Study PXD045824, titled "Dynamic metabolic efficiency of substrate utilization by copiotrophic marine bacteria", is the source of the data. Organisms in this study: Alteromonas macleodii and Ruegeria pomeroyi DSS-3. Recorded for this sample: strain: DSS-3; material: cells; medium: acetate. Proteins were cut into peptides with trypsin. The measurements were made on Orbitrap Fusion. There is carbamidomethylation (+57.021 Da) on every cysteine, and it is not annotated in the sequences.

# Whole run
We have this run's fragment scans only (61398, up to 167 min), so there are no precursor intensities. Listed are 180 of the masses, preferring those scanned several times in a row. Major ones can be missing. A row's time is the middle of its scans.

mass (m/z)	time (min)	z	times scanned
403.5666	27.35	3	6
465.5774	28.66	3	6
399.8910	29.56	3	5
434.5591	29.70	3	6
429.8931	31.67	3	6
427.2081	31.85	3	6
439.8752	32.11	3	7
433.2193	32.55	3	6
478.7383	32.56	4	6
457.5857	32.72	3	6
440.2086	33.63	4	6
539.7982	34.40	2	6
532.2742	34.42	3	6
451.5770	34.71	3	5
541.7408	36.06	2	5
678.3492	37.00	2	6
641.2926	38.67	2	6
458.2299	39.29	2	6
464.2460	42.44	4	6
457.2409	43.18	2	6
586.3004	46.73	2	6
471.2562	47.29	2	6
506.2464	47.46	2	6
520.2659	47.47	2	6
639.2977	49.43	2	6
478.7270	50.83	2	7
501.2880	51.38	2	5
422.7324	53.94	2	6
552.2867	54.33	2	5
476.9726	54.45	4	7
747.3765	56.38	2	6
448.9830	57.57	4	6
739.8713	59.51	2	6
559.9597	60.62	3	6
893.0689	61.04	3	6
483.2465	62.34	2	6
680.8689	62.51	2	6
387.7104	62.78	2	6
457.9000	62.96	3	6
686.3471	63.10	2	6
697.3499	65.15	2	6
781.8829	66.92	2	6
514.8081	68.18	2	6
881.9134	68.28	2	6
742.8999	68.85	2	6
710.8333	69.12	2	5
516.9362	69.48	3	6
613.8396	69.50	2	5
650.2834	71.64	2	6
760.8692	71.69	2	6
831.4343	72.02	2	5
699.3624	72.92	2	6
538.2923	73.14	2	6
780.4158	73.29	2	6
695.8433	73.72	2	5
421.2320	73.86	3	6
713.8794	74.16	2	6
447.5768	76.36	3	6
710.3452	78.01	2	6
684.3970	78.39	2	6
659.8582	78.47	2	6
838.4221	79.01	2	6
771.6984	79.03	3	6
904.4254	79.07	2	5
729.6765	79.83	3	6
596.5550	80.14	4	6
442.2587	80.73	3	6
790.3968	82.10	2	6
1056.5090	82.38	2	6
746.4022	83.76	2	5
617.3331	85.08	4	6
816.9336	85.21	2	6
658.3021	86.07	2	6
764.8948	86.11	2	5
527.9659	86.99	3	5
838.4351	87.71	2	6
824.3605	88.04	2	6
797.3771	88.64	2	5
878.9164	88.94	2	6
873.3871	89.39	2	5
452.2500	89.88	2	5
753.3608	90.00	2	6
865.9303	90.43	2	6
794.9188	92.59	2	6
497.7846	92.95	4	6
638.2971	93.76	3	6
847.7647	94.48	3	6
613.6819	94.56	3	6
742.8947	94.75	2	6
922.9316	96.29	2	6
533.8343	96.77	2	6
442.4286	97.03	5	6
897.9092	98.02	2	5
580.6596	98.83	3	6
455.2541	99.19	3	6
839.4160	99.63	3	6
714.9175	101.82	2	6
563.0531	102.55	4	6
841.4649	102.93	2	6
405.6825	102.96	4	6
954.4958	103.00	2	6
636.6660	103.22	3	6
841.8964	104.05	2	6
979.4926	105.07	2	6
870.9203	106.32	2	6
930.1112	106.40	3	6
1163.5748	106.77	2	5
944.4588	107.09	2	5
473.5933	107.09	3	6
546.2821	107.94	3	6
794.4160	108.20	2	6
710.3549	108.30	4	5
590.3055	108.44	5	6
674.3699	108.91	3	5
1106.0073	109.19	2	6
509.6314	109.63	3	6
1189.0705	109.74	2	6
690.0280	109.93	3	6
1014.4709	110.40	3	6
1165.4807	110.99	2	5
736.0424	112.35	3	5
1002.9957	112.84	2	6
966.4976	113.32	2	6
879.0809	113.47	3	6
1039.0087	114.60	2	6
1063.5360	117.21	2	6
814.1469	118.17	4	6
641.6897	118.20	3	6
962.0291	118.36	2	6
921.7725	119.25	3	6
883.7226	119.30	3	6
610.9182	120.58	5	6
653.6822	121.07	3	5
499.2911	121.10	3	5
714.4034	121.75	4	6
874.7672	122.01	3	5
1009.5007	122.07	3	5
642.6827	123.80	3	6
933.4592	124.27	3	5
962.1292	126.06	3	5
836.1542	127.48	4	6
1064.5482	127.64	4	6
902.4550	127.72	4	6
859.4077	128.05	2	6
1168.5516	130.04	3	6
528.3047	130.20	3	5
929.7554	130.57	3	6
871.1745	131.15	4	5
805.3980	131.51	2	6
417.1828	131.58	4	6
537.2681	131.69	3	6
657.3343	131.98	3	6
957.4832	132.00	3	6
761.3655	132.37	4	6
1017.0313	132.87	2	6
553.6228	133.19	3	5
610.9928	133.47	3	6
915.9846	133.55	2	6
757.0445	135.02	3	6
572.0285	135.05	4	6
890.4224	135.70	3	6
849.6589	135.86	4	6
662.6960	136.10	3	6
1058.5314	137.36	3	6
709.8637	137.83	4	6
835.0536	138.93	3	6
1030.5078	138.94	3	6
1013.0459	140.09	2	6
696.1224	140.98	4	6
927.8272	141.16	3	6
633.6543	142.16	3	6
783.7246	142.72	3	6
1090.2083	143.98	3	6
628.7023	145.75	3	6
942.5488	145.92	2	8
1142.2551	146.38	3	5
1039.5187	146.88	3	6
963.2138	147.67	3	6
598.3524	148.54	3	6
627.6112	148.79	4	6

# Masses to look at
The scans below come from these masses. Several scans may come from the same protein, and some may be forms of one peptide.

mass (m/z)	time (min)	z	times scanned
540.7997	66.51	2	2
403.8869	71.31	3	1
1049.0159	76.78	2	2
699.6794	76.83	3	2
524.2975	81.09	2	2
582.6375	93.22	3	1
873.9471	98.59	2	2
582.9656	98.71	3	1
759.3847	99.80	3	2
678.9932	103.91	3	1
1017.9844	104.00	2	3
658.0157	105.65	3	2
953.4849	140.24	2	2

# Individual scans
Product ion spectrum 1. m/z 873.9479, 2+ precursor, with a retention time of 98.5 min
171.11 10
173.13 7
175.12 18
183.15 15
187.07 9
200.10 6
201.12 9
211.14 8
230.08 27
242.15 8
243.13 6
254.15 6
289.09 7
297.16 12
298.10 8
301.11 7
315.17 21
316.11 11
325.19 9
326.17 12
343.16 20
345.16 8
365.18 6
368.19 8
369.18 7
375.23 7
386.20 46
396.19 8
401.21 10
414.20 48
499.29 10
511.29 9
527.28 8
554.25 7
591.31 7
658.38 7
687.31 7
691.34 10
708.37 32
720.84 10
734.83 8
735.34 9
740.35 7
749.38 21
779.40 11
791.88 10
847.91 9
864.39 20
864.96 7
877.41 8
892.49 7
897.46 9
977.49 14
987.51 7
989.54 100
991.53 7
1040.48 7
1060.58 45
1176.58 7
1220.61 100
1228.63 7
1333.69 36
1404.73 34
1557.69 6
Assignment: N[Deamidated]GGIAICAPIAPYATTR
Confidence in the match: secure
Marked peaks: y1 175.12; y6 708.37; y7 779.40; y8 892.49; y9 989.54; y10 1060.58; y11 1220.61; y12 1333.69; y13 1404.73; b3 230.08; b4 343.16; b5 414.20; b6 527.28; b7 687.31; y6-NH3 691.34; b5-H2O 396.19; a4 315.17; a5 386.20; a6 499.29; internal-GI 171.11; internal-PI-CO 183.15; internal-PI 211.14; internal-GIA 242.15; internal-AIC 345.16

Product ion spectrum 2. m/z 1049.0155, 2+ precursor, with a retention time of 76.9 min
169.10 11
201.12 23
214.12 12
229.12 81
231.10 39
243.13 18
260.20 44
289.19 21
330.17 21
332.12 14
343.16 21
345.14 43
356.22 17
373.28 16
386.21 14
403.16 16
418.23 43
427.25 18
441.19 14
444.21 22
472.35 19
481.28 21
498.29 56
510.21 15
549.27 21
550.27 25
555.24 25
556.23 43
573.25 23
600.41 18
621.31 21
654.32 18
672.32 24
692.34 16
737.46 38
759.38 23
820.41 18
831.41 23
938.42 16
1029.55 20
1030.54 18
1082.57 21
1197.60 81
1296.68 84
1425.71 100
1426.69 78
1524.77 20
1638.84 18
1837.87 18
Assignment: VETENVEVDNCAHQVLLK
Confidence in the match: secure
Marked peaks: y2 260.20; y3 373.28; y4 472.35; y5 600.41; y6 737.46; y9 1082.57; y10 1197.60; y11 1296.68; y12 1425.71; y13 1524.77; y14 1638.84; b2 229.12; b3 330.17; b5 573.25; b6 672.32; b4-H2O 441.19; b5-H2O 555.24; b5-NH3 556.23; b6-H2O 654.32; a2 201.12; internal-NV 214.12; internal-ET 231.10; internal-ENV 343.16; internal-TEN 345.14; internal-TENV 444.21

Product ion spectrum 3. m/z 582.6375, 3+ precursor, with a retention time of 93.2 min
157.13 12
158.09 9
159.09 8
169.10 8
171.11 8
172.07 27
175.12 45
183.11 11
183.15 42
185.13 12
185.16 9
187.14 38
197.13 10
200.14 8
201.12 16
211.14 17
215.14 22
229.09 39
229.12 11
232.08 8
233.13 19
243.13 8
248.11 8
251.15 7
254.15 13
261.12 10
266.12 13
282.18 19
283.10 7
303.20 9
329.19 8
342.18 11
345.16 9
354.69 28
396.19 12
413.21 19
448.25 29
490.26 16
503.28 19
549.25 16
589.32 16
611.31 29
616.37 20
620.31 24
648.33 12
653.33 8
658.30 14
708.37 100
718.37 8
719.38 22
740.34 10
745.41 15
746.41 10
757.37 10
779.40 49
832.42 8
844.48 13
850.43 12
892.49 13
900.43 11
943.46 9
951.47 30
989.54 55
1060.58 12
Relative to scan 1, the neutral mass is about 0.99 Da lighter. The peaks in common include that scan's y1, y6, y7, y8, y9 and y10. Moved by the same mass: scan 1's b3 to 229.09, b4 to 342.18, b5 to 413.21.
Assignment: NGGIAICAPIAPYATTR
Confidence in the match: secure
Marked peaks: y1 175.12; y4 448.25; y5 611.31; y6 708.37; y6²⁺ 354.69; y7 779.40; y8 892.49; y9 989.54; y10 1060.58; b2 172.07; b3 229.09; b4 342.18; b5 413.21; b8 757.37; y1-NH3 158.09; b5-NH3 396.19; b8-NH3 740.34; internal-IA-CO 157.13; internal-AP 169.10; internal-GI 171.11; internal-PI-CO 183.15; internal-IA 185.13; internal-PI 211.14; internal-CA 232.08; internal-PY-CO 233.13; internal-PY 261.12; internal-API 282.18; internal-AIC 345.16
Likely also present: HGAPWVFDNEVVTDR/3 at m/z 581.28, with b3 266.12; y4 490.26; b5 549.25; b6 648.33

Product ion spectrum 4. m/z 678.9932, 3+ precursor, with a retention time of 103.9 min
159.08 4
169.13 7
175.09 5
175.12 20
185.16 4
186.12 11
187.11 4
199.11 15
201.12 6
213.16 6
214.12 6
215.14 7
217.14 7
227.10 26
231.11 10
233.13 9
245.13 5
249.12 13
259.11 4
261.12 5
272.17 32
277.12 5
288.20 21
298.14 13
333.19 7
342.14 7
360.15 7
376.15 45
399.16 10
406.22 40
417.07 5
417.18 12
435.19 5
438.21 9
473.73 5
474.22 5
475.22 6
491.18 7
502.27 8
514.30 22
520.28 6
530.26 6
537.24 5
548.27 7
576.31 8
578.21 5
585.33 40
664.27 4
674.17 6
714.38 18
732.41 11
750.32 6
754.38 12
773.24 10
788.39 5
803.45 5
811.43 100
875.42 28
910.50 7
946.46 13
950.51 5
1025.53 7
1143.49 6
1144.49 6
Assignment: EFTGISDPYDVPEAPELR
Confidence in the match: secure
Marked peaks: y1 175.12; y2 288.20; y4 514.30; y5 585.33; y6 714.38; y7 811.43; y7²⁺ 406.22; y8 910.50; y9 1025.53; b2 277.12; b4 435.19; b5 548.27; b7 750.32; b2-H2O 259.11; b3-H2O 360.15; b4-H2O 417.18; b5-H2O 530.26; a2 249.12; a5 520.28; internal-TG 159.08; internal-PE-CO 199.11; internal-IS 201.12; internal-PE 227.10; internal-PY-CO 233.13; internal-PY 261.12; internal-PEA 298.14; internal-DPY 376.15; internal-PYDV 475.22; internal-DPYD 491.18

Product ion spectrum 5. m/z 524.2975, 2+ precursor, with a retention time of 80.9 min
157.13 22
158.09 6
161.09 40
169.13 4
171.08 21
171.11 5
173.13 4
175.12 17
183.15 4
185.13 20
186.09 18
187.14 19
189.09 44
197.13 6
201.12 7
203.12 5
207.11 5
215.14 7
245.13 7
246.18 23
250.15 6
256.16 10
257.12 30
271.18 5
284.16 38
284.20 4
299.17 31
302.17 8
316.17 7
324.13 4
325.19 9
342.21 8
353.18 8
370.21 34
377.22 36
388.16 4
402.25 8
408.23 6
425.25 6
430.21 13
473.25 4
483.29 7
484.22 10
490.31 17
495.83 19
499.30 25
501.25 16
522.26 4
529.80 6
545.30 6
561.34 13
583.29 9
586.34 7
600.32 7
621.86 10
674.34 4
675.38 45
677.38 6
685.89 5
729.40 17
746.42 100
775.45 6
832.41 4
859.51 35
Assignment: STIANALMVK
Confidence in the match: secure
Marked peaks: y2 246.18; y3 377.22; y4 490.31; y5 561.34; y6 675.38; y7 746.42; y8 859.51; b2 189.09; b3 302.17; b2-H2O 171.08; b3-H2O 284.16; a2 161.09; internal-IA-CO 157.13; internal-AN-CO 158.09; internal-IA 185.13; internal-AN 186.09; internal-TI-CO 187.14; internal-TI-H2O 197.13; internal-TI 215.14; internal-LM 245.13; internal-ANA 257.12; internal-IAN 299.17; internal-ALM 316.17; internal-IANA 370.21; internal-NALM 430.21

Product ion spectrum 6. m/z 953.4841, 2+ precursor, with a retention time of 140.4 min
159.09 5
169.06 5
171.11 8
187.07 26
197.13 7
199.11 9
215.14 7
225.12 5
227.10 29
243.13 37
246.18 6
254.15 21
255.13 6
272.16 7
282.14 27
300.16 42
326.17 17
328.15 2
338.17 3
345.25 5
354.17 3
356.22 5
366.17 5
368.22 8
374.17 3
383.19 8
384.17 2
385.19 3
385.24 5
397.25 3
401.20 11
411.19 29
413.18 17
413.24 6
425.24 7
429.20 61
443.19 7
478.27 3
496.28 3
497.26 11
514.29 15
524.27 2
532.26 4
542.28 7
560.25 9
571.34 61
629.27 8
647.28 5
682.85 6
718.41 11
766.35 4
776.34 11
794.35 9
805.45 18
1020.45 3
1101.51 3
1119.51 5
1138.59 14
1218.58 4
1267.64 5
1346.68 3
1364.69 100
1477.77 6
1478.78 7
Assignment: EGLEIPEWFSFPEVVK
Confidence in the match: secure
Marked peaks: y2 246.18; y3 345.25; y5 571.34; y6 718.41; y7 805.45; y9 1138.59; y10 1267.64; y11 1364.69; y11²⁺ 682.85; y12 1477.77; b2 187.07; b3 300.16; b4 429.20; b5 542.28; y11-H2O 1346.68; b2-H2O 169.06; b3-H2O 282.14; b4-H2O 411.19; b5-H2O 524.27; a3 272.16; a4 401.20; a5 514.29; internal-GL 171.11; internal-PE-CO 199.11; internal-LE-CO 215.14; internal-LE-H2O 225.12; internal-PE 227.10; internal-LE 243.13; internal-PEV 326.17; internal-LEI 356.22; internal-FPE 374.17; internal-PEW 413.18; internal-GLEI 413.24; internal-PEVV 425.24; internal-PEWF 560.25; internal-PEWFS 647.28; internal-PEWFSF 794.35; Imm-W 159.09; y12 isotope 1478.78

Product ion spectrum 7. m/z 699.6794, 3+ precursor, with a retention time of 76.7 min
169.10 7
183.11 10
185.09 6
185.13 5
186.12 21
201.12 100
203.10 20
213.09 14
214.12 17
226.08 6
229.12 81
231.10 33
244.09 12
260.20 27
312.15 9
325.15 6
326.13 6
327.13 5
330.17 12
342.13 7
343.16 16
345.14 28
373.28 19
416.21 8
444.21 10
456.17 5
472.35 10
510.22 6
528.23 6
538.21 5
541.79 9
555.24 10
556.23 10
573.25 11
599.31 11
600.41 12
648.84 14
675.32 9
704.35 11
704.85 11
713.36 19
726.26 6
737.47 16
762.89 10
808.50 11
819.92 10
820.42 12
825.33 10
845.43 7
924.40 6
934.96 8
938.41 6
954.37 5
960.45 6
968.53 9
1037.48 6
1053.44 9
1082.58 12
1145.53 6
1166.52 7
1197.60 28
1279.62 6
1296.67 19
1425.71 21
Same neutral mass as scan 2, in a different charge state and at about the same time. Recurring here: scan 2's y3, y4, y5, y6, y9, y10, y11 and y12.
Assignment: VETENVEVDNCAHQVLLK
Confidence in the match: secure
Marked peaks: y2 260.20; y3 373.28; y4 472.35; y5 600.41; y6 737.47; y7 808.50; y8 968.53; y9 1082.58; y9²⁺ 541.79; y10 1197.60; y10²⁺ 599.31; y11 1296.67; y11²⁺ 648.84; y12 1425.71; y12²⁺ 713.36; y13²⁺ 762.89; y14²⁺ 819.92; y16²⁺ 934.96; b2 229.12; b3 330.17; b5 573.25; y12-H2O²⁺ 704.35; y12-NH3²⁺ 704.85; b3-H2O 312.15; b5-H2O 555.24; b5-NH3 556.23; a2 201.12; internal-NV-CO 186.12; internal-ET-CO 203.10; internal-ET-H2O 213.09; internal-NV 214.12; internal-EN-H2O 226.08; internal-ET 231.10; internal-EN 244.09; internal-ENV-H2O 325.15; internal-TEN-H2O 327.13; internal-ENV 343.16; internal-TEN 345.14; internal-TENV 444.21; y14²⁺ isotope 820.42

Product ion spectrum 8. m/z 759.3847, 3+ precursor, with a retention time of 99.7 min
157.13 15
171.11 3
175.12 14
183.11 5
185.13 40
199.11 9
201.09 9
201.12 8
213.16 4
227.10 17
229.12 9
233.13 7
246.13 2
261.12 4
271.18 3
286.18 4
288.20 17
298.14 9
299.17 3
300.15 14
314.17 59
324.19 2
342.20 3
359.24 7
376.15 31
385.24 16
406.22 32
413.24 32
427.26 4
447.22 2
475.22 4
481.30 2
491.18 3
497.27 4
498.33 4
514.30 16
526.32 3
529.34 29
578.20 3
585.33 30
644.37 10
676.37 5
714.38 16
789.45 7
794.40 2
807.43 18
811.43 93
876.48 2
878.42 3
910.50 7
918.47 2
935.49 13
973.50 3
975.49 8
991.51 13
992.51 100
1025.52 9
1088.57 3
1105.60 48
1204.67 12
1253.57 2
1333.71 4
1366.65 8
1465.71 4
Compared with scan 4, this peptide measures about 241.17 Da heavier. Recurring here: scan 4's y2, y4, y5, y6, y7, y7²⁺, y8 and y9. Shifted by that mass: scan 4's b4 to 676.37 (b6 here), b5 to 789.45 (b7 here), b7 to 991.51 (b9 here).
Assignment: IKEFTGISDPYDVPEAPELR
Confidence in the match: secure
Marked peaks: y1 175.12; y2 288.20; y4 514.30; y5 585.33; y6 714.38; y7 811.43; y7²⁺ 406.22; y8 910.50; y9 1025.52; b6 676.37; b7 789.45; b8 876.48; b9 991.51; b12 1366.65; b13 1465.71; y2-NH3 271.18; y4-NH3 497.27; y7-NH3 794.40; b9-H2O 973.50; internal-PEA 298.14; internal-DPY 376.15; internal-PYDV 475.22; internal-DPYD 491.18
Likely also present: LAEVIGQYDGLAIR/2 at m/z 759.42, with b2 185.13; b3 314.17; y3 359.24; b4 413.24; b5 526.32; y5 529.34; y6 644.37; y7 807.43; y8 935.49; y9 992.51; y10 1105.60; y11 1204.67; y12 1333.71

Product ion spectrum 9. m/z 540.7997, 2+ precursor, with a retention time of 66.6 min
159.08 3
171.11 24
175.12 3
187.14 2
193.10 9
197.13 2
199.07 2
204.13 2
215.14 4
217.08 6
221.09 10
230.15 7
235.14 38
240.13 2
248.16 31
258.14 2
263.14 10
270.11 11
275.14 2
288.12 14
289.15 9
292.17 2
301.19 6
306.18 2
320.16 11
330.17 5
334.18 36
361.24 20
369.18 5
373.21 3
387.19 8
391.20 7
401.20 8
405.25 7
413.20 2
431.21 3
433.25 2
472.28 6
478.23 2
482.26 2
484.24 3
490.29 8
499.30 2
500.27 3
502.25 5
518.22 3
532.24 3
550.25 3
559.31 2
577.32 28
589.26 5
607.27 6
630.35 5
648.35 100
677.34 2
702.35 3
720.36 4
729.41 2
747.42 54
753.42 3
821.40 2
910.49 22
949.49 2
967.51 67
Assignment: IGYVASEITK
Confidence in the match: secure
Marked peaks: y2 248.16; y3 361.24; y4 490.29; y5 577.32; y6 648.35; y7 747.42; y8 910.49; y9 967.51; b2 171.11; b3 334.18; b4 433.25; b7 720.36; y2-H2O 230.15; y4-H2O 472.28; y5-H2O 559.31; y6-H2O 630.35; y7-H2O 729.41; y9-H2O 949.49; b7-H2O 702.35; a3 306.18; a4 405.25; internal-AS 159.08; internal-IT-CO 187.14; internal-GY-CO 193.10; internal-IT-H2O 197.13; internal-SE-H2O 199.07; internal-IT 215.14; internal-SE 217.08; internal-GY 221.09; internal-YV-CO 235.14; internal-VAS-H2O 240.13; internal-VAS 258.14; internal-YV 263.14; internal-ASE-H2O 270.11; internal-ASE 288.12; internal-GYV 320.16; internal-SEI 330.17; internal-VASE 387.19; internal-GYVA 391.20; internal-ASEI 401.20; internal-SEIT 431.21

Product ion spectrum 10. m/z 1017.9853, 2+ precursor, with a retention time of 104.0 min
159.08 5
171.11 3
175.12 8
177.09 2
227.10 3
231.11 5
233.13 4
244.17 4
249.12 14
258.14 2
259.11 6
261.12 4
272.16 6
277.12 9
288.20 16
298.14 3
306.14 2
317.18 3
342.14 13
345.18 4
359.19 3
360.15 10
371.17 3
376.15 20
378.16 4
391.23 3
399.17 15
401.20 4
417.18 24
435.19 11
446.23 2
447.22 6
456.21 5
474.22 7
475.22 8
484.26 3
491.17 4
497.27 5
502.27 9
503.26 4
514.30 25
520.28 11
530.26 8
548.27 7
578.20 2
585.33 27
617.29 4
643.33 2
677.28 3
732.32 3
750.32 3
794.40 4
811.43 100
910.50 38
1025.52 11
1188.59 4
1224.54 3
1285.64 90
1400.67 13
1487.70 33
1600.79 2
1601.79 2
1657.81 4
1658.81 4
The same neutral mass as scan 4, at another charge and at about the same time. The peaks in common include that scan's b7, y1, y2, y4, y5, y7, y8 and y9.
Assignment: EFTGISDPYDVPEAPELR
Confidence in the match: secure
Marked peaks: y1 175.12; y2 288.20; y4 514.30; y5 585.33; y7 811.43; y8 910.50; y9 1025.52; y10 1188.59; y11 1285.64; y11²⁺ 643.33; y12 1400.67; y13 1487.70; y14 1600.79; y15 1657.81; b2 277.12; b3 378.16; b4 435.19; b5 548.27; b7 750.32; b11 1224.54; y4-NH3 497.27; y7-NH3 794.40; b2-H2O 259.11; b3-H2O 360.15; b4-H2O 417.18; b5-H2O 530.26; b6-H2O 617.29; b7-H2O 732.32; a2 249.12; a5 520.28; internal-TG 159.08; internal-GI 171.11; internal-PE 227.10; internal-PY-CO 233.13; internal-GIS 258.14; internal-PY 261.12; internal-TGI 272.16; internal-PEA 298.14; internal-FTG 306.14; internal-TGIS 359.19; internal-DPY 376.15; internal-PYDV 475.22; internal-DPYD 491.17; y14 isotope 1601.79; y15 isotope 1658.81

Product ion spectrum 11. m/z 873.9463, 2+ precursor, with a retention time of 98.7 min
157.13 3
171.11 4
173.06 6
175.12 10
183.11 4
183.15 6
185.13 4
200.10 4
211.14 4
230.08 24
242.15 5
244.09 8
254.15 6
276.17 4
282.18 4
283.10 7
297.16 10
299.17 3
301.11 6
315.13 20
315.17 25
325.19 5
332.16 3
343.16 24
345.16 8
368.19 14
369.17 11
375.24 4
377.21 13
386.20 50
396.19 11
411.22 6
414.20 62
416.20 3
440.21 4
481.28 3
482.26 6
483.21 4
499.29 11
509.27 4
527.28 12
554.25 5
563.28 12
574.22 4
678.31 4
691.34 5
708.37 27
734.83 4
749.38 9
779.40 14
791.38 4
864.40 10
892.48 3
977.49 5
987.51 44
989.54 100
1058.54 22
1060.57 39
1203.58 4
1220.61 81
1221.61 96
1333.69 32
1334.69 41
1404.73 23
Same precursor as scan 1 and at about the same time. The peaks in common include scan 1's y6, y7, y8, y9, y10, y11, y12 and y13.
Assignment: N[Deamidated]GGIAICAPIAPYATTR
Confidence in the match: secure
Marked peaks: y1 175.12; y2 276.17; y3 377.21; y6 708.37; y7 779.40; y8 892.48; y9 989.54; y10 1060.57; y11 1220.61; y12 1333.69; y13 1404.73; b2 173.06; b3 230.08; b4 343.16; b5 414.20; b6 527.28; y6-NH3 691.34; y11-NH3 1203.58; b5-H2O 396.19; b6-H2O 509.27; a4 315.17; a5 386.20; a6 499.29; internal-IA-CO 157.13; internal-GI 171.11; internal-PI-CO 183.15; internal-IA 185.13; internal-PI 211.14; internal-GIA 242.15; internal-API 282.18; internal-GGIA 299.17; internal-APY 332.16; internal-AIC 345.16; internal-AICA 416.20; y11 isotope 1221.61; y12 isotope 1334.69

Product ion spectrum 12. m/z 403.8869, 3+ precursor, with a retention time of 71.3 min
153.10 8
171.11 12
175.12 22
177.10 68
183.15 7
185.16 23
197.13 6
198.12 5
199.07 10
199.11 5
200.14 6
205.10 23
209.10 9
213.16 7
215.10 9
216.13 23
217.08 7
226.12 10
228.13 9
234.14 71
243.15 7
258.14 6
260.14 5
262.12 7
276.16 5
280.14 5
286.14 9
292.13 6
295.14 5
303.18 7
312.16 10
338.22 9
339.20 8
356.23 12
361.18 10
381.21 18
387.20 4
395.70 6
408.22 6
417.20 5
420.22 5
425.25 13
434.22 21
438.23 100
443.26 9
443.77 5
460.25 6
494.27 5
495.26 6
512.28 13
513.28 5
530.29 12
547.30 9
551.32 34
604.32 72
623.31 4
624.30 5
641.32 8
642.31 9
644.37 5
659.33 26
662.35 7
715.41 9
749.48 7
Assignment: KNLSSELGFSK
Confidence in the match: secure
Marked peaks: y2 234.14; y3 381.21; y4 438.23; y5 551.32; y5²⁺ 276.16; b2 243.15; b3 356.23; b4 443.26; b5 530.29; b6 659.33; y2-H2O 216.13; y4-H2O 420.22; y6-H2O 662.35; b2-NH3 226.12; b3-H2O 338.22; b3-NH3 339.20; b4-H2O 425.25; b5-H2O 512.28; b6-H2O 641.32; b6-NH3 642.31; internal-LG 171.11; internal-GF-CO 177.10; internal-SE-H2O 199.07; internal-NL-CO 200.14; internal-GF 205.10; internal-SE 217.08; internal-NL 228.13; internal-GFS 292.13; internal-LSSE 417.20

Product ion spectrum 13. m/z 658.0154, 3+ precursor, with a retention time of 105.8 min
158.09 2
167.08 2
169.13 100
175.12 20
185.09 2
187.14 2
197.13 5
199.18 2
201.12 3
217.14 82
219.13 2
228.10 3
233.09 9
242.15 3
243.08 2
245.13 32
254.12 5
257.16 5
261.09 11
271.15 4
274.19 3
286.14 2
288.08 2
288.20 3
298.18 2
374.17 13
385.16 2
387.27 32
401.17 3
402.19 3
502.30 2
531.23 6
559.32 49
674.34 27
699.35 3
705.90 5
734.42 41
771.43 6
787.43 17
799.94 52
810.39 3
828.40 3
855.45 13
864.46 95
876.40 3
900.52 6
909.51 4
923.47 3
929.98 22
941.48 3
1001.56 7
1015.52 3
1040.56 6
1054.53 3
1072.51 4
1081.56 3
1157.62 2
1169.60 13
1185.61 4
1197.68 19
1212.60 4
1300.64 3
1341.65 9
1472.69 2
Assignment: LMEMGGRPVTLLDGDIVR
Confidence in the match: secure
Marked peaks: y1 175.12; y2 274.19; y3 387.27; y4 502.30; y5 559.32; y6 674.34; y7 787.43; y8 900.52; y9 1001.56; y11 1197.68; y13²⁺ 705.90; y14²⁺ 734.42; y15²⁺ 799.94; y16²⁺ 864.46; y17²⁺ 929.98; b2 245.13; b3 374.17; b11 1185.61; y1-NH3 158.09; y2-NH3 257.16; y16-H2O²⁺ 855.45; a2 217.14; a11 1157.62; internal-PV-CO 169.13; internal-PV 197.13; internal-VT 201.12; internal-ME-CO 233.09; internal-ME-H2O 243.08; internal-ME 261.09; internal-GGR 271.15; internal-LDG 286.14; internal-DGD 288.08; internal-PVT 298.18; internal-LDGD 401.17; internal-MGGR 402.19

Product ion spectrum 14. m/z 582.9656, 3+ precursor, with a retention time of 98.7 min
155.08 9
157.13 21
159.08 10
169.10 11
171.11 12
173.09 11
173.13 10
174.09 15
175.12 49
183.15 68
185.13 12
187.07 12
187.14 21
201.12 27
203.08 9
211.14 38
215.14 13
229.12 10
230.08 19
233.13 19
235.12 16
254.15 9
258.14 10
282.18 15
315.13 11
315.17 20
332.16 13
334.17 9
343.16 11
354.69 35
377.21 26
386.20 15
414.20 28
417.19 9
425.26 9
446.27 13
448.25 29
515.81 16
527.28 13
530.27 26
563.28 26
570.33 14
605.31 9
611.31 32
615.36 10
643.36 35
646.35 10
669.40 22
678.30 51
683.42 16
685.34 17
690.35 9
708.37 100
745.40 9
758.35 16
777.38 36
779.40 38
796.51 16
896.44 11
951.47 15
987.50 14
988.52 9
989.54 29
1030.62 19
Same neutral mass as scan 11, at another charge and at about the same time. Shared peaks include that scan's b4, b5, b6, y1, y3, y6, y7 and y9.
Assignment: N[Deamidated]GGIAICAPIAPYATTR
Confidence in the match: secure
Marked peaks: y1 175.12; y3 377.21; y4 448.25; y5 611.31; y6 708.37; y6²⁺ 354.69; y7 779.40; y9 989.54; b3 230.08; b4 343.16; b5 414.20; b6 527.28; b8 758.35; y6-H2O 690.35; a4 315.17; a5 386.20; internal-API 282.18; internal-APY 332.16

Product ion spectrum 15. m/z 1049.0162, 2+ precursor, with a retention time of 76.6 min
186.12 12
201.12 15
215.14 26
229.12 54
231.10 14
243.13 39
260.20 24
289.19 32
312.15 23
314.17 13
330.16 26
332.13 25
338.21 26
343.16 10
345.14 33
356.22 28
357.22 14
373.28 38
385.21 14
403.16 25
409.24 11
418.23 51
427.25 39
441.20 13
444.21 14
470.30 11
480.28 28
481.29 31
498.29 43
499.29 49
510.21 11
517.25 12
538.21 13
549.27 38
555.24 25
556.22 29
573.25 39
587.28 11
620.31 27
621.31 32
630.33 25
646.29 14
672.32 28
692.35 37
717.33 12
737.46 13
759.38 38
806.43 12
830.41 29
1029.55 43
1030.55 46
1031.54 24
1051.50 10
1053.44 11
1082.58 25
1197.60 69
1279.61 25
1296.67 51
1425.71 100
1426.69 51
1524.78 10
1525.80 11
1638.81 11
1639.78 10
Same precursor as scan 2 and at about the same time. Recurring here: scan 2's y3, y6, y9, y10, y11, y12, y13 and y14.
Assignment: VETENVEVDNCAHQVLLK
Confidence in the match: secure
Marked peaks: y2 260.20; y3 373.28; y6 737.46; y9 1082.58; y10 1197.60; y11 1296.67; y12 1425.71; y13 1524.78; y14 1638.81; b2 229.12; b3 330.16; b5 573.25; b6 672.32; b3-H2O 312.15; b4-H2O 441.20; b5-H2O 555.24; b5-NH3 556.22; a2 201.12; internal-ENV 343.16; internal-TEN 345.14; internal-TENV 444.21

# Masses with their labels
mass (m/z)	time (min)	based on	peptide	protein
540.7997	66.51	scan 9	IGYVASEITK	sat
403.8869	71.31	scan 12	KNLSSELGFSK	sat
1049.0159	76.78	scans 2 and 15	VETENVEVDNCAHQVLLK	sat
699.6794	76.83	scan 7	VETENVEVDNCAHQVLLK	sat
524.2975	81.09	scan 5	STIANALMVK	sat
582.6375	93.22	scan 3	NGGIAICAPIAPYATTR	sat
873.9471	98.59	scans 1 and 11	N[Deamidated]GGIAICAPIAPYATTR	sat
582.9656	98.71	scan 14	N[Deamidated]GGIAICAPIAPYATTR	sat
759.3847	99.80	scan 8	IKEFTGISDPYDVPEAPELR	sat
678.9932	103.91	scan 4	EFTGISDPYDVPEAPELR	sat
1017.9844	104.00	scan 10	EFTGISDPYDVPEAPELR	sat
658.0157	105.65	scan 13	LMEMGGRPVTLLDGDIVR	sat
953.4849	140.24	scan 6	EGLEIPEWFSFPEVVK	sat

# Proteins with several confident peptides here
- Scans 1, 2, 3, 4, 5, 6, 7, 8, 9, 10, 11, 12, 13, 14 and 15: 9 peptides of Adenylyl-sulfate kinase (sat, Q5LV02). These scans cover residues 365-380, 407-445, 455-481 and 523-560 of its 569 residues.